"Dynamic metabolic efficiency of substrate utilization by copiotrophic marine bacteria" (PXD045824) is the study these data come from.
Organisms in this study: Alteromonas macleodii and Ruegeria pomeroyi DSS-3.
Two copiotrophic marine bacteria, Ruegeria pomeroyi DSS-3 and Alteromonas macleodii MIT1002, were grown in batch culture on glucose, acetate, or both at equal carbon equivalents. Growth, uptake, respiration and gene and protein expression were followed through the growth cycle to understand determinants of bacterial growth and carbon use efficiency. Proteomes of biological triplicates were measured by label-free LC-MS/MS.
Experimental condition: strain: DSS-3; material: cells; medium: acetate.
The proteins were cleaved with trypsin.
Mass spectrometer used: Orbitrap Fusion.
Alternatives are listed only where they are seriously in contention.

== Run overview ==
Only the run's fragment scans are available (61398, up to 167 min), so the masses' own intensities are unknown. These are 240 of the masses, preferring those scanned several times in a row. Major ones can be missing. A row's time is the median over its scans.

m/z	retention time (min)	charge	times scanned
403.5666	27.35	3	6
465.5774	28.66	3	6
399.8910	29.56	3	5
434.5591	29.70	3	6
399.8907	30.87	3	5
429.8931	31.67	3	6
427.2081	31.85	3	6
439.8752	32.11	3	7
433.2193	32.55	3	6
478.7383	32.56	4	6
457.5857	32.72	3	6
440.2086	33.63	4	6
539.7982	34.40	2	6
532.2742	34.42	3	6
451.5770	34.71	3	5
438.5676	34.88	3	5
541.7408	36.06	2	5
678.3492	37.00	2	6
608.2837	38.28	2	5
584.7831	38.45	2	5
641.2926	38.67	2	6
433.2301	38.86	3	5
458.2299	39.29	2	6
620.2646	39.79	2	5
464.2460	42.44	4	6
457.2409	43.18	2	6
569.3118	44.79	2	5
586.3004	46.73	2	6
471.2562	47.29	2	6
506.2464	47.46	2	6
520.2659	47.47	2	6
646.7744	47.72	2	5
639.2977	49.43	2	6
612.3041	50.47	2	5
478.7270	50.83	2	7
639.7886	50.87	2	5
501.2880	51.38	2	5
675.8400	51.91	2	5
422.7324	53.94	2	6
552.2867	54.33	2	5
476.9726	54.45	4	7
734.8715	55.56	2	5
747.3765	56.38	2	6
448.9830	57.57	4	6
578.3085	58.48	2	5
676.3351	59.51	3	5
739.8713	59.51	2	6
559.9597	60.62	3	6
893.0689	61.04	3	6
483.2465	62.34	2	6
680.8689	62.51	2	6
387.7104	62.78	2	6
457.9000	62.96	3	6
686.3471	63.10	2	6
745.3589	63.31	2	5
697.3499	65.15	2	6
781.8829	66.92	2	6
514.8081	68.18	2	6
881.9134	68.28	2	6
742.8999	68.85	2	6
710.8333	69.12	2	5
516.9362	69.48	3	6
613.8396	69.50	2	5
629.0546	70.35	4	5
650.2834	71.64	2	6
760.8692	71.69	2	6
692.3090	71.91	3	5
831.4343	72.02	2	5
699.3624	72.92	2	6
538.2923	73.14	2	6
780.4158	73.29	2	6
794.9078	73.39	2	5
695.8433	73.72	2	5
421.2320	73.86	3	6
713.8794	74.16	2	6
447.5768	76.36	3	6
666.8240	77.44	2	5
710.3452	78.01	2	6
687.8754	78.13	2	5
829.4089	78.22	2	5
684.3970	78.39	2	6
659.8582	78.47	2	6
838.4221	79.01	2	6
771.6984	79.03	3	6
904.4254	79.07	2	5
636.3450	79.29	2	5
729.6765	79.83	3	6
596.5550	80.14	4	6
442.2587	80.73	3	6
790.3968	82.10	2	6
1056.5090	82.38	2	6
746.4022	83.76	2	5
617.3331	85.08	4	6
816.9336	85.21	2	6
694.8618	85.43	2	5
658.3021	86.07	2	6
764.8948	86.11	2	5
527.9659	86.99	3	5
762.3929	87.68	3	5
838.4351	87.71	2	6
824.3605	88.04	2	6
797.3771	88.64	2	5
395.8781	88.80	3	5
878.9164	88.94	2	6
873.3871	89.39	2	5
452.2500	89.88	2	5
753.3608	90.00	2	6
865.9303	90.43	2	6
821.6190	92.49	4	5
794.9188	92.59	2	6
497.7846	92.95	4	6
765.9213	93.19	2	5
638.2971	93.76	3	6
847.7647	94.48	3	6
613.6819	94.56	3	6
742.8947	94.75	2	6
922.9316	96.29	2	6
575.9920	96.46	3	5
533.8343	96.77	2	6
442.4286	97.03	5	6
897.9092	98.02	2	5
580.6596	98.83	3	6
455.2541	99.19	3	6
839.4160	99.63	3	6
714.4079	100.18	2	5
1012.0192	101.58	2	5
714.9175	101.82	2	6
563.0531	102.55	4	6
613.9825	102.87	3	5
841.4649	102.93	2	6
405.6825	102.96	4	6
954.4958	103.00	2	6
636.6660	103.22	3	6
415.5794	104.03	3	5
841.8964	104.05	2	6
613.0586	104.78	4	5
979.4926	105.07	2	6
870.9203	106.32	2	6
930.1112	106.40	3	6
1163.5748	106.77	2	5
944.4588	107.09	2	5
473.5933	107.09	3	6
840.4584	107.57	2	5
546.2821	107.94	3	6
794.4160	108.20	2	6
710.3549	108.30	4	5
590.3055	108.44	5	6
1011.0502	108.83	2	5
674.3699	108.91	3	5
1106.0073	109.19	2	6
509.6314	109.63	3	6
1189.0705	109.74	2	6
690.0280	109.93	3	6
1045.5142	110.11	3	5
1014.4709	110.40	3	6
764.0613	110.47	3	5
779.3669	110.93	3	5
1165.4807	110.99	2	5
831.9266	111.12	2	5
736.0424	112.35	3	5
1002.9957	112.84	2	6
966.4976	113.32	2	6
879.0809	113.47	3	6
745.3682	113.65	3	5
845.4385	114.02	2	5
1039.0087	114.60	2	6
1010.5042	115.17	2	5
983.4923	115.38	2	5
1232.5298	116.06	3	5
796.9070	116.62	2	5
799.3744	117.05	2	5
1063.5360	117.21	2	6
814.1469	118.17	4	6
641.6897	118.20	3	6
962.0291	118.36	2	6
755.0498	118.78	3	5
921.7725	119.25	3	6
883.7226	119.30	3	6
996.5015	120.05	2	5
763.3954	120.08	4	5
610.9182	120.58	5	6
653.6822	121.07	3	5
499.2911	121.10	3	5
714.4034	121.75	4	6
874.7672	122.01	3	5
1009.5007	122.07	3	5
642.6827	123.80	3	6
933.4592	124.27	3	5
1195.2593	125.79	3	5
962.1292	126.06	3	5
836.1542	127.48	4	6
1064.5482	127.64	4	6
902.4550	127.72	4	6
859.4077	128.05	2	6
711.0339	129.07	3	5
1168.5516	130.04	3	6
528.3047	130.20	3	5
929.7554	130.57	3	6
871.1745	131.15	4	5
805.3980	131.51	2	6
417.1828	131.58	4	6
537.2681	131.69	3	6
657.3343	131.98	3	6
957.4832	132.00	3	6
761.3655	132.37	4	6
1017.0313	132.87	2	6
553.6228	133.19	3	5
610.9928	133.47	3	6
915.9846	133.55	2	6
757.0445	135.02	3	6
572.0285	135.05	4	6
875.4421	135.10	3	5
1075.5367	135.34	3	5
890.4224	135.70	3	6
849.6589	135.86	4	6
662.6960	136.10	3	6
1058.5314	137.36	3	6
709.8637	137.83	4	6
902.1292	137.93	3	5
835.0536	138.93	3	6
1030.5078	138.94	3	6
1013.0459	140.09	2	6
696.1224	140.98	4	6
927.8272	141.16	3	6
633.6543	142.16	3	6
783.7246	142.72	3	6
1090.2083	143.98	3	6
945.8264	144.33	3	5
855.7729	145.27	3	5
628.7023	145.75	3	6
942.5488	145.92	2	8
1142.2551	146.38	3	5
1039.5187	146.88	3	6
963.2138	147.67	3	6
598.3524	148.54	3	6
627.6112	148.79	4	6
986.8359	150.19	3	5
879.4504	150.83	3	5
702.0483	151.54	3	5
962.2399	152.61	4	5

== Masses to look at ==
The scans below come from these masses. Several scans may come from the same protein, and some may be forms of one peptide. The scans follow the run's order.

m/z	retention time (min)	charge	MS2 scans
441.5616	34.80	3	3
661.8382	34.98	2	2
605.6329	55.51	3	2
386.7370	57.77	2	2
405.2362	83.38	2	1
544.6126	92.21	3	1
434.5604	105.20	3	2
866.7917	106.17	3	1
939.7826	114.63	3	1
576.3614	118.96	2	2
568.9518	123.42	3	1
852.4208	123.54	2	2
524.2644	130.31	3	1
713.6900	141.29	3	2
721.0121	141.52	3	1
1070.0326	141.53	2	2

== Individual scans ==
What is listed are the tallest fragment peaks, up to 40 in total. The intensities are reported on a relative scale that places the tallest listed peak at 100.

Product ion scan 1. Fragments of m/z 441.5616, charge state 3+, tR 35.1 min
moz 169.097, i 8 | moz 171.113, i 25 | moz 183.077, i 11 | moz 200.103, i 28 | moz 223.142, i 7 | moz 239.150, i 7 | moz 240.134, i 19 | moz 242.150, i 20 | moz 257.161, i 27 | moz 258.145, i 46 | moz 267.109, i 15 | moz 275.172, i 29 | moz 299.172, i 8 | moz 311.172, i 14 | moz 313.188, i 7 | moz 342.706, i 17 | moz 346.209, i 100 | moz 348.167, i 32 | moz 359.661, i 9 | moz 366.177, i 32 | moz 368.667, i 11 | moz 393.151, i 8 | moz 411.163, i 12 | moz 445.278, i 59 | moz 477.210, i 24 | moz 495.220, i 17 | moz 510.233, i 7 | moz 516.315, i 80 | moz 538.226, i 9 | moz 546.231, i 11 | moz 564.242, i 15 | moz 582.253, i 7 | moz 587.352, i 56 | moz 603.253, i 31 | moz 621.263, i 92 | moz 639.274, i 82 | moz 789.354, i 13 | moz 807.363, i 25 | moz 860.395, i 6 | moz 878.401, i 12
Peptide: EVHESGPAAVAQK - 0.99
Fragment assignments: 169.097 is internal PA; 171.113 is internal AV; 200.103 is internal AQ; 223.142 is y_4^2; 240.134 is internal PAA; 242.150 is internal AAV; 257.161 is y_2-H2O; 258.145 is y_2-NH3; 267.109 is internal HE; 275.172 is y_2; 299.172 is internal VAQ; 313.188 is internal AAVA; 342.706 is y_7^2; 346.209 is y_3; 348.167 is b_3-H2O; 359.661 is b_7-H2O^2; 366.177 is b_3; 368.667 is b_7^2; 411.163 is internal HESG; 445.278 is y_4; 477.210 is b_4-H2O; 495.220 is b_4; 516.315 is y_5; 564.242 is b_5-H2O; 582.253 is b_5; 587.352 is y_6; 621.263 is b_6-H2O; 639.274 is b_6; 789.354 is b_8-H2O; 807.363 is b_8; 860.395 is b_9-H2O; 878.401 is b_9

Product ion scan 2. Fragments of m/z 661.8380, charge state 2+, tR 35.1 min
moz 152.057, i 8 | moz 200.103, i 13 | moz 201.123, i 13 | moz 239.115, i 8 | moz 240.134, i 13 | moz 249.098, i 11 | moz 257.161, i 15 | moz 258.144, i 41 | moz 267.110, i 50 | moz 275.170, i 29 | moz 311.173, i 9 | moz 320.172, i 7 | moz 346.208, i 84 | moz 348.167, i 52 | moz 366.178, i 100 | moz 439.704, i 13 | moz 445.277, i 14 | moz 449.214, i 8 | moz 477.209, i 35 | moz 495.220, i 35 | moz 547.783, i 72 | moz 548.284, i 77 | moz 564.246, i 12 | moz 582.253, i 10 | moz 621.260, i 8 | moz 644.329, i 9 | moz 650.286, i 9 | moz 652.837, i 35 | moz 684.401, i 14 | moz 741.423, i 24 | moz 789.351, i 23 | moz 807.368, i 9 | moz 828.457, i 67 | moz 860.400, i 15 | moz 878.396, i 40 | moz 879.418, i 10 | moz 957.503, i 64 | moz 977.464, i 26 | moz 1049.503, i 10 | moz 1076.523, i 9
The same neutral mass as scan 1, at another charge and at about the same time. The peaks in common include scan 1's b_3, b_4, b_5, b_8, b_9, y_2, y_3 and y_4.
Peptide: EVHESGPAAVAQK - 0.99
Fragment assignments: 200.103 is internal AQ; 201.123 is a_2; 239.115 is internal HE-CO; 240.134 is internal PAA; 249.098 is internal HE-H2O; 257.161 is y_2-H2O; 258.144 is y_2-NH3; 267.110 is internal HE; 275.170 is y_2; 346.208 is y_3; 348.167 is b_3-H2O; 366.178 is b_3; 439.704 is b_9^2; 445.277 is y_4; 477.209 is b_4-H2O; 495.220 is b_4; 547.783 is y_11^2; 548.284 is y_11^2 13C; 564.246 is b_5-H2O; 582.253 is b_5; 621.260 is b_6-H2O; 652.837 is precursor-H2O^2; 684.401 is y_7; 741.423 is y_8; 789.351 is b_8-H2O; 807.368 is b_8; 828.457 is y_9; 860.400 is b_9-H2O; 878.396 is b_9; 957.503 is y_10; 977.464 is b_10

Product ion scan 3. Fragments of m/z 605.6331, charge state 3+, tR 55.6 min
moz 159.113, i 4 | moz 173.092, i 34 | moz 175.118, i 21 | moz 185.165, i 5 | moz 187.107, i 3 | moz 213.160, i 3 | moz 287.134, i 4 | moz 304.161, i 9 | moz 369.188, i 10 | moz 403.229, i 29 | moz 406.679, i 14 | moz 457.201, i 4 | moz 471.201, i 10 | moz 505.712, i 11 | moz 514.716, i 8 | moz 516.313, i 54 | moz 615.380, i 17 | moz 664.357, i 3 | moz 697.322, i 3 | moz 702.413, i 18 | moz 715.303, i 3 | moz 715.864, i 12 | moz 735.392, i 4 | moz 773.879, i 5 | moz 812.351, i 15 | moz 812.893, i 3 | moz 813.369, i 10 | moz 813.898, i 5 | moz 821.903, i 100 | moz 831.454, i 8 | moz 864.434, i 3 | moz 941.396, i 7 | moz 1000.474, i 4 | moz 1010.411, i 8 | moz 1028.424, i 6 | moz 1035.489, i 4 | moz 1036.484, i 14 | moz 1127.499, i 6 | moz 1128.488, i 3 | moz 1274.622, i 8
Peptide: ATPDRPSGSDESVIVER - 0.99
Fragment assignments: 159.113 is internal SV-CO; 173.092 is b_2; 175.118 is y_1; 185.165 is internal VI-CO; 187.107 is internal SV; 213.160 is internal VI; 287.134 is y_2-NH3; 304.161 is y_2; 369.188 is internal PDR; 403.229 is y_3; 516.313 is y_4; 615.380 is y_5; 702.413 is y_6; 715.864 is y_13^2; 812.893 is y_15-H2O^2; 821.903 is y_15^2; 831.454 is y_7; 1274.622 is y_12

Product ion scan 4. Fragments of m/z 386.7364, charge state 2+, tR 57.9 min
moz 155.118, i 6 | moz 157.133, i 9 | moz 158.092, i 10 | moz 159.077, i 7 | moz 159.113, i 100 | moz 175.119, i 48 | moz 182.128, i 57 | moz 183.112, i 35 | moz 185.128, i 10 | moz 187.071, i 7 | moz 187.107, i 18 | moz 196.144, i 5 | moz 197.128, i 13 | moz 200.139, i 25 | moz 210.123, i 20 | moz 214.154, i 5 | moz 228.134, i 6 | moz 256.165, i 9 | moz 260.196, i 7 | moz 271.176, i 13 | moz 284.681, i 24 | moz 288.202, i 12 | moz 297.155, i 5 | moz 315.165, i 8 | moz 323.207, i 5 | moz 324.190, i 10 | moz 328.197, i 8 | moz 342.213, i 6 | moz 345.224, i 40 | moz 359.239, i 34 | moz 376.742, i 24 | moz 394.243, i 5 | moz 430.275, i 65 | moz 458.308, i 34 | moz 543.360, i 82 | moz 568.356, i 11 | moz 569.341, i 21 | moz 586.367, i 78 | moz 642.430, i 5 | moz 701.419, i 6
Peptide: SVQIGIR - 0.99
Fragment assignments: 158.092 is y_1-NH3; 159.113 is a_2; 175.119 is y_1; 187.107 is b_2; 271.176 is y_2-NH3; 288.202 is y_2; 297.155 is b_3-H2O; 315.165 is b_3; 328.197 is y_3-NH3; 345.224 is y_3; 458.308 is y_4; 569.341 is y_5-NH3; 586.367 is y_5
Likely interfering peptide: QVLAAIR (2+, m/z 385.75): 228.134 is b_2; 359.239 is y_3; 430.275 is y_4; 543.360 is y_5; 642.430 is y_6

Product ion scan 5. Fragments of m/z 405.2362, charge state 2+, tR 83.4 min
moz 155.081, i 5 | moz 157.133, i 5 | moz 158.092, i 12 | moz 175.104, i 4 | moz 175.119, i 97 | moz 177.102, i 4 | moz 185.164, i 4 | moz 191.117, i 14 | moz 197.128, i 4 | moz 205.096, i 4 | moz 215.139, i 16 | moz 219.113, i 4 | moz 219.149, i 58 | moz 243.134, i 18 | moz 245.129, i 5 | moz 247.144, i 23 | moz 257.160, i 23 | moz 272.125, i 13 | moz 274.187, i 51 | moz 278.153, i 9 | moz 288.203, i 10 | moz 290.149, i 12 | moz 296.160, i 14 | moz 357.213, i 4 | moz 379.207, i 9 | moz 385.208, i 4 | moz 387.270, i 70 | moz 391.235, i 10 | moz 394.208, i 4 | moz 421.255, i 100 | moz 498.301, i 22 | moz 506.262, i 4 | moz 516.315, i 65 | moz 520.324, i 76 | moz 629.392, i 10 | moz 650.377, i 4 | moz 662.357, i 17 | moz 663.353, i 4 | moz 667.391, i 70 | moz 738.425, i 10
Peptide: AAFVFVR - 0.99
Fragment assignments: 158.092 is y_1-NH3; 175.119 is y_1; 191.117 is internal AF-CO; 219.113 is internal AF; 219.149 is internal FV-CO; 247.144 is internal FV; 257.160 is y_2-NH3; 274.187 is y_2; 290.149 is b_3; 421.255 is y_3; 520.324 is y_4; 667.391 is y_5; 738.425 is y_6

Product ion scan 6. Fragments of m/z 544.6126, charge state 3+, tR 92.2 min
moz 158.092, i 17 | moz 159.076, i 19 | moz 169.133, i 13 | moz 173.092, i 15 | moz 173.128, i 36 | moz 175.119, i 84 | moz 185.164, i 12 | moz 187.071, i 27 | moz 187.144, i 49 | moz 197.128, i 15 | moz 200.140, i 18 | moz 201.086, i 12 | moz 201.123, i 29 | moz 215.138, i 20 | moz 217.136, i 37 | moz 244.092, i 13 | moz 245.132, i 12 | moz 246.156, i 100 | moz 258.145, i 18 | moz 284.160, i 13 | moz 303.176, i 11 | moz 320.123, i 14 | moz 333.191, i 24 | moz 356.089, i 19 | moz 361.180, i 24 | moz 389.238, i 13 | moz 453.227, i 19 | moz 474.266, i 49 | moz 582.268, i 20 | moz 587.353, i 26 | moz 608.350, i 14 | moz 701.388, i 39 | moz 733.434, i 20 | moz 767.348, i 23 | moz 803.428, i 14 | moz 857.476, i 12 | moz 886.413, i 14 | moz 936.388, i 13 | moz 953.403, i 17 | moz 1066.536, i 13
Peptide: TTNEDTLGVNIIDAR - 0.99
Fragment assignments: 158.092 is y_1-NH3; 175.119 is y_1; 246.156 is y_2; 361.180 is y_3; 474.266 is y_4; 587.353 is y_5; 701.388 is y_6; 857.476 is y_8

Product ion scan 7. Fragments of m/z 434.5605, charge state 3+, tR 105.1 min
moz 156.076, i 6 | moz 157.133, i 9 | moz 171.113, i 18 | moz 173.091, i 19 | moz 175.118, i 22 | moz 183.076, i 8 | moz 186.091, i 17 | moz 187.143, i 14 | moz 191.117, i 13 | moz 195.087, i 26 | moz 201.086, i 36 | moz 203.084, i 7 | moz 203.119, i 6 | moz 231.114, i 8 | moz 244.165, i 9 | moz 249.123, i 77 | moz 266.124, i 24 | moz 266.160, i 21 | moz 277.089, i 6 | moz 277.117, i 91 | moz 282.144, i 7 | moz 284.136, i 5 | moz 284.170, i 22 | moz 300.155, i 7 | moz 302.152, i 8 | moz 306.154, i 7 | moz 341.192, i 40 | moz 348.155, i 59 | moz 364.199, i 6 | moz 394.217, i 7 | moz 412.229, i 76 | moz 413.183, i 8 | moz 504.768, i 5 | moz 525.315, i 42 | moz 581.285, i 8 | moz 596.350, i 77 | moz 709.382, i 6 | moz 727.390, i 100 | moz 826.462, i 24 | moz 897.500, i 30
Peptide: GAFEAVMALAGHK - 0.99
Fragment assignments: 171.113 is internal AV; 173.091 is internal EA-CO; 183.076 is internal EA-H2O; 195.087 is internal GH; 201.086 is internal EA; 203.084 is internal MA; 203.119 is internal VM-CO; 231.114 is internal VM; 249.123 is internal FE-CO; 266.124 is internal AGH; 266.160 is y_2-H2O; 277.117 is internal FE; 282.144 is internal EAV-H2O; 284.170 is y_2; 300.155 is internal EAV; 302.152 is internal AVM; 341.192 is y_3; 348.155 is internal AFE; 364.199 is y_7^2; 394.217 is y_4-H2O; 412.229 is y_4; 504.768 is y_10-H2O^2; 525.315 is y_5; 596.350 is y_6; 727.390 is y_7; 826.462 is y_8; 897.500 is y_9

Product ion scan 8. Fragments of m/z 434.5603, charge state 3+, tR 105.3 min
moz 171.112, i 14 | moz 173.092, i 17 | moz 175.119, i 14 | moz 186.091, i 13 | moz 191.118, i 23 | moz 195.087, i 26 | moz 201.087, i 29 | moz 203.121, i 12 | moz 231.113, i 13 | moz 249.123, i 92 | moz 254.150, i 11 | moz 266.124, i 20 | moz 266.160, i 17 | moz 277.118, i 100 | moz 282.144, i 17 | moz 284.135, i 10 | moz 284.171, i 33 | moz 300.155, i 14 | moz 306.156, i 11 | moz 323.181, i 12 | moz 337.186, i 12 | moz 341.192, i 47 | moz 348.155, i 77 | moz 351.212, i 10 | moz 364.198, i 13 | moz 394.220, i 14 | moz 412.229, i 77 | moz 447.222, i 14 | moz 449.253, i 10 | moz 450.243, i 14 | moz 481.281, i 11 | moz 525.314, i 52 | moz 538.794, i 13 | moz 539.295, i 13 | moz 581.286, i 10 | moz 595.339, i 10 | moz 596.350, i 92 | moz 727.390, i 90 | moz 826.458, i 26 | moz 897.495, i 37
The same precursor as scan 7 and at about the same time. Shared peaks include scan 7's y_3, y_4, y_5, y_6, y_7, y_7^2, y_8 and y_9.
Peptide: GAFEAVMALAGHK - 0.99
Fragment assignments: 171.112 is internal AV; 173.092 is internal EA-CO; 195.087 is internal GH; 201.087 is internal EA; 249.123 is internal FE-CO; 266.124 is internal AGH; 266.160 is y_2-H2O; 277.118 is internal FE; 282.144 is internal EAV-H2O; 284.171 is y_2; 300.155 is internal EAV; 323.181 is y_3-H2O; 341.192 is y_3; 348.155 is internal AFE; 364.198 is y_7^2; 394.220 is y_4-H2O; 412.229 is y_4; 447.222 is internal FEAV; 449.253 is y_9^2; 525.314 is y_5; 596.350 is y_6; 727.390 is y_7; 826.458 is y_8; 897.495 is y_9

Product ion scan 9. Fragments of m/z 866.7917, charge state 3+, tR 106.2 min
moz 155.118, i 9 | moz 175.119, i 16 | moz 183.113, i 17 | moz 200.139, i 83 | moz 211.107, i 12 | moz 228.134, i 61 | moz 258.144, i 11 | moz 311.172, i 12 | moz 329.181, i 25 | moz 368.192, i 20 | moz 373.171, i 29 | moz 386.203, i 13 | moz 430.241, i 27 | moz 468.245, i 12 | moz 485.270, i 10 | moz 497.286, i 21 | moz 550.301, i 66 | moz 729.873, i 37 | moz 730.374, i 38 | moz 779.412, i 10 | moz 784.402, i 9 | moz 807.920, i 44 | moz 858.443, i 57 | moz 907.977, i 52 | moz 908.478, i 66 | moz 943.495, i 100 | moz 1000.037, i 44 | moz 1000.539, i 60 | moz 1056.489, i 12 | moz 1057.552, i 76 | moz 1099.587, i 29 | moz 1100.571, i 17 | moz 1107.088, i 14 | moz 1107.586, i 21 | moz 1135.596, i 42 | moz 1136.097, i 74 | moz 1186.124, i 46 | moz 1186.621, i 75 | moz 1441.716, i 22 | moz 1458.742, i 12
Peptide: NLTGVDIAVTGVPFDQAVTNRPGTR - 0.99
Fragment assignments: 175.119 is y_1; 200.139 is a_2; 211.107 is b_2-NH3; 228.134 is b_2; 258.144 is internal TGV; 311.172 is b_3-H2O; 329.181 is b_3; 368.192 is b_4-H2O; 373.171 is internal TGVD; 386.203 is b_4; 430.241 is y_4; 468.245 is b_5-NH3; 485.270 is b_5; 550.301 is y_10^2; 729.873 is y_13^2; 730.374 is y_13^2 13C; 779.412 is y_14^2; 784.402 is y_7-NH3; 807.920 is y_15^2; 858.443 is y_16^2; 907.977 is y_17^2; 908.478 is y_17^2 13C; 943.495 is y_18^2; 1000.037 is y_19^2; 1000.539 is y_19^2 13C; 1057.552 is y_20^2; 1099.587 is y_10; 1107.088 is y_21^2; 1107.586 is y_21^2 13C; 1135.596 is y_22^2; 1136.097 is y_22^2 13C; 1186.124 is y_23^2; 1186.621 is y_23^2 13C; 1441.716 is y_13-NH3; 1458.742 is y_13

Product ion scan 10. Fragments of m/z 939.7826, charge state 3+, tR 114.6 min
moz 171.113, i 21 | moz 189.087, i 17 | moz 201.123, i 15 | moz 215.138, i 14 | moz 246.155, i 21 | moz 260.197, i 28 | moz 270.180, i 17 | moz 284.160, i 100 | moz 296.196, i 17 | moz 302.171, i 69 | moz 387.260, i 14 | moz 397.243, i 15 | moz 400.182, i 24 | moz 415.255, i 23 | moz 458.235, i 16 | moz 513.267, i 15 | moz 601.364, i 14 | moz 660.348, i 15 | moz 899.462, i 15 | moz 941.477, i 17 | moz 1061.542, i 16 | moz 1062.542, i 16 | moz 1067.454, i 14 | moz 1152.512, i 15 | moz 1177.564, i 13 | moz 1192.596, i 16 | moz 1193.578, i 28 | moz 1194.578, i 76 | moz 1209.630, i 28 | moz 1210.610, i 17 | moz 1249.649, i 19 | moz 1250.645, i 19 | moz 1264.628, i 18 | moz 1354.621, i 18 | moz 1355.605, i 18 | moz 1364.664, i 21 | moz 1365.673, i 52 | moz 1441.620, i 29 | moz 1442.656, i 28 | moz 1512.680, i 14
Peptide: TSLIVGLFGSSENASC(cam)PDDEHNNILK - 0.90
Fragment assignments: 189.087 is b_2; 201.123 is internal SL; 260.197 is y_2; 270.180 is internal IVG; 284.160 is b_3-H2O; 302.171 is b_3; 387.260 is a_4; 397.243 is b_4-H2O; 415.255 is b_4; 601.364 is y_5; 1067.454 is y_19^2; 1152.512 is y_21^2; 1177.564 is y_10-NH3; 1194.578 is y_10; 1354.621 is y_11; 1441.620 is y_12; 1512.680 is y_13
Likely interfering peptide: VADNITAMSDGNLTVDLK (2+, m/z 938.97): 171.113 is b_2; 400.182 is b_4; 513.267 is b_5; 1061.542 is y_10; 1192.596 is y_11; 1364.664 is y_13

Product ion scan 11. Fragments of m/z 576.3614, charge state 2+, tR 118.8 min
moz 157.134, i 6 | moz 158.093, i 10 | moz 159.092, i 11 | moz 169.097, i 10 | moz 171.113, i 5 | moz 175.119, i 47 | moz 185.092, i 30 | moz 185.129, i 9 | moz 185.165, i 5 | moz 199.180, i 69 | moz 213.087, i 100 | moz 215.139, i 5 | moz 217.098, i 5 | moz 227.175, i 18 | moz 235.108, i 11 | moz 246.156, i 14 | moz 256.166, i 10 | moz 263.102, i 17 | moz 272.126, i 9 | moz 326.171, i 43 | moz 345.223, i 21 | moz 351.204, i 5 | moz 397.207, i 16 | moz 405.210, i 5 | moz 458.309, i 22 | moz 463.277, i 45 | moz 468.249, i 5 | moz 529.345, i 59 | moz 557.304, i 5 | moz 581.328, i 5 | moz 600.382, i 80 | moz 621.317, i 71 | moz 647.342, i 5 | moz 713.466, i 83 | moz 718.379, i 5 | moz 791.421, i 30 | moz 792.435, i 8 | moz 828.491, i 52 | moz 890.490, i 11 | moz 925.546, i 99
Peptide: LIPDLAALVAR - 0.99
Fragment assignments: 157.134 is internal LA-CO; 158.093 is y_1-NH3; 171.113 is internal VA; 175.119 is y_1; 185.092 is internal PD-CO; 185.129 is internal LA; 199.180 is a_2; 213.087 is internal PD; 227.175 is b_2; 246.156 is y_2; 256.166 is internal LAA; 326.171 is internal IPD; 345.223 is y_3; 397.207 is internal PDLA; 458.309 is y_4; 463.277 is y_9^2; 529.345 is y_5; 581.328 is internal PDLAAL; 600.382 is y_6; 713.466 is y_7; 828.491 is y_8; 925.546 is y_9

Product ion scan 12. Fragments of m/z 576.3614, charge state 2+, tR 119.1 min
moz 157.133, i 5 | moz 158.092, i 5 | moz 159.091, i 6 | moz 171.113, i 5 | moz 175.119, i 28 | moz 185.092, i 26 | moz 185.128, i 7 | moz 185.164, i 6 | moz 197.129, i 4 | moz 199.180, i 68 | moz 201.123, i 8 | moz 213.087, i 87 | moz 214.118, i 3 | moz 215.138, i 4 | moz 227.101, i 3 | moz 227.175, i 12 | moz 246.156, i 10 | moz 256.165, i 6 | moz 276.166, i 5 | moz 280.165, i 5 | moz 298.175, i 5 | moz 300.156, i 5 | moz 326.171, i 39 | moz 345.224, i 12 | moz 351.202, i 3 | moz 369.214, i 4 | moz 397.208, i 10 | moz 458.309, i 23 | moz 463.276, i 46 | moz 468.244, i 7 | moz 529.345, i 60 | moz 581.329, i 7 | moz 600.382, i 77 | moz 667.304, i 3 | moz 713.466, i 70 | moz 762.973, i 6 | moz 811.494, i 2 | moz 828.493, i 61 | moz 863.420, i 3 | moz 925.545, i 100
Same precursor as scan 11 and at about the same time. Recurring here: that scan's y_3, y_4, y_5, y_6, y_7, y_8, y_9 and y_9^2.
Peptide: LIPDLAALVAR - 0.99
Fragment assignments: 157.133 is internal LA-CO; 158.092 is y_1-NH3; 171.113 is internal VA; 175.119 is y_1; 185.092 is internal PD-CO; 185.128 is internal LA; 199.180 is a_2; 213.087 is internal PD; 227.175 is b_2; 246.156 is y_2; 256.165 is internal LAA; 300.156 is internal DLA; 326.171 is internal IPD; 345.224 is y_3; 397.208 is internal PDLA; 458.309 is y_4; 463.276 is y_9^2; 468.244 is internal PDLAA; 529.345 is y_5; 581.329 is internal PDLAAL; 600.382 is y_6; 713.466 is y_7; 828.493 is y_8; 925.545 is y_9

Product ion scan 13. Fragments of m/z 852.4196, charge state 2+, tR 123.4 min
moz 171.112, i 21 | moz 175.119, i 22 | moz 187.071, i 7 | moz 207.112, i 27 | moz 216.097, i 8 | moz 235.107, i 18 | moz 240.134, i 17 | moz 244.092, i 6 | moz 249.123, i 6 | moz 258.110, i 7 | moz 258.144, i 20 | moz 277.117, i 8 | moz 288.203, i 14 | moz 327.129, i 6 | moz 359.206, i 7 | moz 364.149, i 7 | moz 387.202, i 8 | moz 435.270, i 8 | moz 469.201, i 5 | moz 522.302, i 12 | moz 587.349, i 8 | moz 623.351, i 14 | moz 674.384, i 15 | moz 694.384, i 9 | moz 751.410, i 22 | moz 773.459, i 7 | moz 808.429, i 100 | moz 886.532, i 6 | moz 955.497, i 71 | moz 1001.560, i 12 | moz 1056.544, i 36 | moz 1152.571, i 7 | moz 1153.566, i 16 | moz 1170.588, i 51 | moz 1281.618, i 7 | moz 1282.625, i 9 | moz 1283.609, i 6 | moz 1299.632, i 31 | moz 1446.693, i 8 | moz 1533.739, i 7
Peptide: GLSFENTFGGATSFLR - 0.99
Fragment assignments: 171.112 is b_2; 175.119 is y_1; 207.112 is internal SF-CO; 216.097 is internal NT; 235.107 is internal SF; 240.134 is b_3-H2O; 244.092 is internal EN; 249.123 is internal TF; 258.144 is b_3; 277.117 is internal FE; 288.203 is y_2; 364.149 is internal SFE; 387.202 is b_4-H2O; 435.270 is y_3; 522.302 is y_4; 623.351 is y_5; 694.384 is y_6; 751.410 is y_7; 808.429 is y_8; 955.497 is y_9; 1056.544 is y_10; 1152.571 is y_11-H2O; 1153.566 is y_11-NH3; 1170.588 is y_11; 1281.618 is y_12-H2O; 1282.625 is y_12-H2O 13C; 1299.632 is y_12; 1446.693 is y_13; 1533.739 is y_14

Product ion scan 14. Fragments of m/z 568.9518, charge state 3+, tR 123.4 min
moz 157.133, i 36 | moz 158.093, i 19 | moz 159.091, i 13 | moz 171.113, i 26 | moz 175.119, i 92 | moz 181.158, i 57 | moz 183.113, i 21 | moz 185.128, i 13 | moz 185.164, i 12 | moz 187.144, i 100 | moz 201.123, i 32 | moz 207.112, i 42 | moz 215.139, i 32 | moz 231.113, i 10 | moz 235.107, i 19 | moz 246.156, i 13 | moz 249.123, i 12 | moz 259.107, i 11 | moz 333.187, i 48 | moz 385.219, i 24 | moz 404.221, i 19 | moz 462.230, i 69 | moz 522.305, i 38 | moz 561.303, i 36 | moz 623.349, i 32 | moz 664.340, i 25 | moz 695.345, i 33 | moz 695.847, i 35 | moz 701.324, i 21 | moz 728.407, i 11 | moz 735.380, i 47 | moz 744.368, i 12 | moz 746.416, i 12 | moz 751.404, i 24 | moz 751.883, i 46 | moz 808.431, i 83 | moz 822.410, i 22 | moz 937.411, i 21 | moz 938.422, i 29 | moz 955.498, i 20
Peptide: GLSFENTFGGATSFLR isolated at M+1 - 0.90
Fragment assignments: 158.093 is y_1-NH3; 171.113 is b_2; 175.119 is y_1; 522.305 is y_4; 623.349 is y_5; 751.404 is y_7; 808.431 is y_8; 955.498 is y_9

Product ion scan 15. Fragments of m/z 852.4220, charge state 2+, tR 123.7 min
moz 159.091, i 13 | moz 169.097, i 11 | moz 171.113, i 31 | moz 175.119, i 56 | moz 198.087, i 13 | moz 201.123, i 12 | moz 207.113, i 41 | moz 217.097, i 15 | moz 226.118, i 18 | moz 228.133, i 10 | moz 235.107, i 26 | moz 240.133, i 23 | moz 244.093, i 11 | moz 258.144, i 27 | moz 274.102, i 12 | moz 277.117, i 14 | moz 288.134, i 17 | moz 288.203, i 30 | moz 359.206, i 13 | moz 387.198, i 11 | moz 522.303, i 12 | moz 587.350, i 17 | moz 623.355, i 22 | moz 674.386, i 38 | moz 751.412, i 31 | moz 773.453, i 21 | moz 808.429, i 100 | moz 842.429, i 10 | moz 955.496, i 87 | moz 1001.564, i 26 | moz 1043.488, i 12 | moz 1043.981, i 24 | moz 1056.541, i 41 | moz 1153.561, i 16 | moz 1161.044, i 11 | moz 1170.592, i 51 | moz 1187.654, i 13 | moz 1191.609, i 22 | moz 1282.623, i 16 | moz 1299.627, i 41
Same precursor as scan 13 and at about the same time. The peaks in common include that scan's y_4, y_5, y_7, y_8, y_9, y_10, y_11 and y_12.
Peptide: GLSFENTFGGATSFLR - 0.99
Fragment assignments: 171.113 is b_2; 175.119 is y_1; 201.123 is internal LS; 207.113 is internal SF-CO; 217.097 is internal SF-H2O; 235.107 is internal SF; 240.133 is b_3-H2O; 244.093 is internal EN; 258.144 is b_3; 277.117 is internal FE; 288.203 is y_2; 387.198 is b_4-H2O; 522.303 is y_4; 623.355 is y_5; 751.412 is y_7; 808.429 is y_8; 955.496 is y_9; 1056.541 is y_10; 1153.561 is y_11-NH3; 1170.592 is y_11; 1299.627 is y_12

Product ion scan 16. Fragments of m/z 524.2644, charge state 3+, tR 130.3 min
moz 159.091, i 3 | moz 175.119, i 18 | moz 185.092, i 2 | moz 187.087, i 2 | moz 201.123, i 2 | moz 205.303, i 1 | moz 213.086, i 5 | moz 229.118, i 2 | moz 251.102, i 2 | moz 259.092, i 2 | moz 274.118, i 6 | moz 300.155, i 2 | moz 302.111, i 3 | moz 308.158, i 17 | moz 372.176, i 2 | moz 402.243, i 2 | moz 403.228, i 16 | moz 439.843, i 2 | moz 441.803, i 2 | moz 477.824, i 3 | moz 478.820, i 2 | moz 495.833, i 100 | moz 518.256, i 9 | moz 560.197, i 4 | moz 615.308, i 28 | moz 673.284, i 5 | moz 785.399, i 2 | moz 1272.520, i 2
Peptide: DWEELLAVPDLDR - 0.99
Fragment assignments: 159.091 is W immonium; 175.119 is y_1; 185.092 is internal PD-CO; 201.123 is internal DL-CO; 213.086 is internal PD; 229.118 is internal DL; 259.092 is internal EE; 274.118 is a_2; 302.111 is b_2; 308.158 is y_5^2; 372.176 is internal EEL; 403.228 is y_3; 518.256 is y_4; 560.197 is b_4; 615.308 is y_5; 673.284 is b_5

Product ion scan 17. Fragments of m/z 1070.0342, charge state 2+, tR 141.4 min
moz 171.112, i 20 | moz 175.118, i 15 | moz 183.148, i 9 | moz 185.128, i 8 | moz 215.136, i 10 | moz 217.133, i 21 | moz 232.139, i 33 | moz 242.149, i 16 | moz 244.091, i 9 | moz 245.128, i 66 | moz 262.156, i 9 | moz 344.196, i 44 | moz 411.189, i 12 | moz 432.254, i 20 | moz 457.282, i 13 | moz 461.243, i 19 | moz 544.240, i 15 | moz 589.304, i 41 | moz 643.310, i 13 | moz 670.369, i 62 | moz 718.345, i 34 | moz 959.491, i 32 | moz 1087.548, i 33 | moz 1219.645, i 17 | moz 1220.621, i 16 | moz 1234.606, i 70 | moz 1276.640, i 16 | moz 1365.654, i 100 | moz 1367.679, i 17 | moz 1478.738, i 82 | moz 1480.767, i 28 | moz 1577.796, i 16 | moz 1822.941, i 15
Peptide: ETSPFVIMFQQIEQSAQR - 0.99
Fragment assignments: 175.118 is y_1; 217.133 is internal PF-CO; 242.149 is internal QI; 245.128 is internal PF; 344.196 is internal PFV; 457.282 is internal PFVI; 461.243 is y_4; 544.240 is b_5-H2O; 589.304 is y_5; 643.310 is b_6-H2O; 718.345 is y_6; 959.491 is y_8; 1087.548 is y_9; 1234.606 is y_10; 1365.654 is y_11; 1478.738 is y_12; 1577.796 is y_13

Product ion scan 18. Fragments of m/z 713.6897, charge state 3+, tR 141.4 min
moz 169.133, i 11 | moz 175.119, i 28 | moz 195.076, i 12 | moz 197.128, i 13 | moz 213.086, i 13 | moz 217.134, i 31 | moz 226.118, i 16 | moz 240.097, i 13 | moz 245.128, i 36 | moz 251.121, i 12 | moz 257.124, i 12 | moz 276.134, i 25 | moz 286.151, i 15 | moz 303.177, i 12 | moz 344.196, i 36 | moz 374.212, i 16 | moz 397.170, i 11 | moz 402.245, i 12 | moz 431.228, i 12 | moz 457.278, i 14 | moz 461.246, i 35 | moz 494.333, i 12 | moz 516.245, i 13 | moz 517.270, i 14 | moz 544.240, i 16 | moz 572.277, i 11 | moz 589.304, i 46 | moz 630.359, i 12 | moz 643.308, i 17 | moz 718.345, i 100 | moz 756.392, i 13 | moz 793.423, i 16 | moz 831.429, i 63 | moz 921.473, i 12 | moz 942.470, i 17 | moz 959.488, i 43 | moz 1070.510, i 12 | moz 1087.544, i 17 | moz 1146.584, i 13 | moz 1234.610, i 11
Same neutral mass as scan 17, at another charge and at about the same time. Recurring here: that scan's y_1, y_4, y_5, y_6, y_8, y_9 and y_10.
Peptide: ETSPFVIMFQQIEQSAQR - 0.99
Fragment assignments: 175.119 is y_1; 213.086 is b_2-H2O; 217.134 is internal PF-CO; 245.128 is internal PF; 257.124 is internal QQ; 276.134 is internal FQ; 286.151 is y_2-NH3; 303.177 is y_2; 344.196 is internal PFV; 374.212 is y_3; 397.170 is b_4-H2O; 431.228 is internal SPFV; 457.278 is internal PFVI; 461.246 is y_4; 544.240 is b_5-H2O; 572.277 is y_5-NH3; 589.304 is y_5; 643.308 is b_6-H2O; 718.345 is y_6; 756.392 is b_7-H2O; 831.429 is y_7; 942.470 is y_8-NH3; 959.488 is y_8; 1070.510 is y_9-NH3; 1087.544 is y_9; 1234.610 is y_10

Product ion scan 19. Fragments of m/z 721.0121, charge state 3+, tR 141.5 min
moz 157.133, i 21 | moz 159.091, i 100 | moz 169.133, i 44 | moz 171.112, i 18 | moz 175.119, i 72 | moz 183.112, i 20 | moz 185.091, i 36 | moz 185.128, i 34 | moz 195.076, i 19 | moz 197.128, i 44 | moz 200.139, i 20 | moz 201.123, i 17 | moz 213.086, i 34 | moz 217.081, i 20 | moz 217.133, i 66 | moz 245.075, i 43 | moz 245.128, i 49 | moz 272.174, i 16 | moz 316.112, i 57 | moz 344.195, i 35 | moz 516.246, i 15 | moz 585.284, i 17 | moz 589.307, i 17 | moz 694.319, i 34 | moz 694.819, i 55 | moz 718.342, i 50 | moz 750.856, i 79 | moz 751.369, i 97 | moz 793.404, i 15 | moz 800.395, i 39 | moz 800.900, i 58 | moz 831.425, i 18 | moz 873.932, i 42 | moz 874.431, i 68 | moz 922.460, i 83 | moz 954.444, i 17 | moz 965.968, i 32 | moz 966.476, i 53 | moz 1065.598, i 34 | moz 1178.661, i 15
Peptide: no confident match

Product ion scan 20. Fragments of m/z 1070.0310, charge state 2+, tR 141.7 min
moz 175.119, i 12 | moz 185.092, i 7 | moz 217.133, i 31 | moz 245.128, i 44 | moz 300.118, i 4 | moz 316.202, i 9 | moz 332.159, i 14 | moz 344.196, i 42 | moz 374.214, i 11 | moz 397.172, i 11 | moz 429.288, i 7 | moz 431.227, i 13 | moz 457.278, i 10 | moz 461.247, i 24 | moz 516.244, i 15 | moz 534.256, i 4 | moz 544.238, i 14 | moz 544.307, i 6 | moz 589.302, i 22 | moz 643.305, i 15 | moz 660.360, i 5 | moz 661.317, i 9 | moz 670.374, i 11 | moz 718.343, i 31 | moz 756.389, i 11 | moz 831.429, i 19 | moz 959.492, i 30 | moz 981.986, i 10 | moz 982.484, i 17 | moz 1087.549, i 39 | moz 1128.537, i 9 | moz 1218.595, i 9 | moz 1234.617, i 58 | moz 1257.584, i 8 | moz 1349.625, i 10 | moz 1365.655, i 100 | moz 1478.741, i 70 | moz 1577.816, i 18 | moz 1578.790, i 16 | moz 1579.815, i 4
The same neutral mass as scan 18, at another charge and at about the same time. Recurring here: that scan's y_3, y_4, y_5, y_6, y_7, y_8, y_9 and y_10.
Peptide: ETSPFVIMFQQIEQSAQR - 0.99
Fragment assignments: 175.119 is y_1; 185.092 is internal SP; 217.133 is internal PF-CO; 245.128 is internal PF; 300.118 is b_3-H2O; 332.159 is internal SPF; 344.196 is internal PFV; 374.214 is y_3; 397.172 is b_4-H2O; 431.227 is internal SPFV; 457.278 is internal PFVI; 461.247 is y_4; 544.238 is b_5-H2O; 589.302 is y_5; 643.305 is b_6-H2O; 661.317 is b_6; 718.343 is y_6; 756.389 is b_7-H2O; 831.429 is y_7; 959.492 is y_8; 1087.549 is y_9; 1234.617 is y_10; 1365.655 is y_11; 1478.741 is y_12; 1577.816 is y_13

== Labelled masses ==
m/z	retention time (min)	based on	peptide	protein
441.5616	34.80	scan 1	EVHESGPAAVAQK	speB-3
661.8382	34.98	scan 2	EVHESGPAAVAQK	speB-3
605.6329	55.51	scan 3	ATPDRPSGSDESVIVER	Transcriptional regulator, GntR family (Q5LKS8)
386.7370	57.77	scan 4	SVQIGIR	speB-3
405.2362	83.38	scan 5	AAFVFVR	Uncharacterized protein (Q5LNT9)
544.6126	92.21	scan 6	TTNEDTLGVNIIDAR	speB-3
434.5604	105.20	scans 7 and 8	GAFEAVMALAGHK	Uncharacterized protein (Q5LNT9)
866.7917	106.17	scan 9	NLTGVDIAVTGVPFDQAVTNRPGTR	speB-3
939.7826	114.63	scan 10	TSLIVGLFGSSENASC(cam)PDDEHNNILK	Transcriptional regulator, GntR family (Q5LKS8)
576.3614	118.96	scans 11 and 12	LIPDLAALVAR	Uncharacterized protein (Q5LNT9)
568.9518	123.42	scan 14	GLSFENTFGGATSFLR isolated at M+1	speB-3
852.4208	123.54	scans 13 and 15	GLSFENTFGGATSFLR	speB-3
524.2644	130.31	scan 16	DWEELLAVPDLDR	Uncharacterized protein (Q5LNT9)
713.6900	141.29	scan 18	ETSPFVIMFQQIEQSAQR	Peptide/opine/nickel uptake family ABC transporter, periplasmic substrate-binding protein (Q5LT71)
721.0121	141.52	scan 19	not assigned	-
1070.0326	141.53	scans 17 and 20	ETSPFVIMFQQIEQSAQR	Peptide/opine/nickel uptake family ABC transporter, periplasmic substrate-binding protein (Q5LT71)

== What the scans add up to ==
- Scans 1, 2, 4, 6, 9, 13, 14 and 15: 5 peptides of Agmatinase (speB-3, Q5LQM1). These scans cover residues 23-38, 44-68 and 197-231 of its 327 residues.
- Scans 3 and 10: 2 peptides of Transcriptional regulator, GntR family (SPOA0301, Q5LKS8). These scans cover residues 11-27 and 170-195 of its 239 residues.
- Scans 5, 7, 8, 11, 12 and 16: 4 peptides of Uncharacterized protein (SPO3114, Q5LNT9). These scans cover residues 44-56, 75-98 and 120-126 of its 208 residues.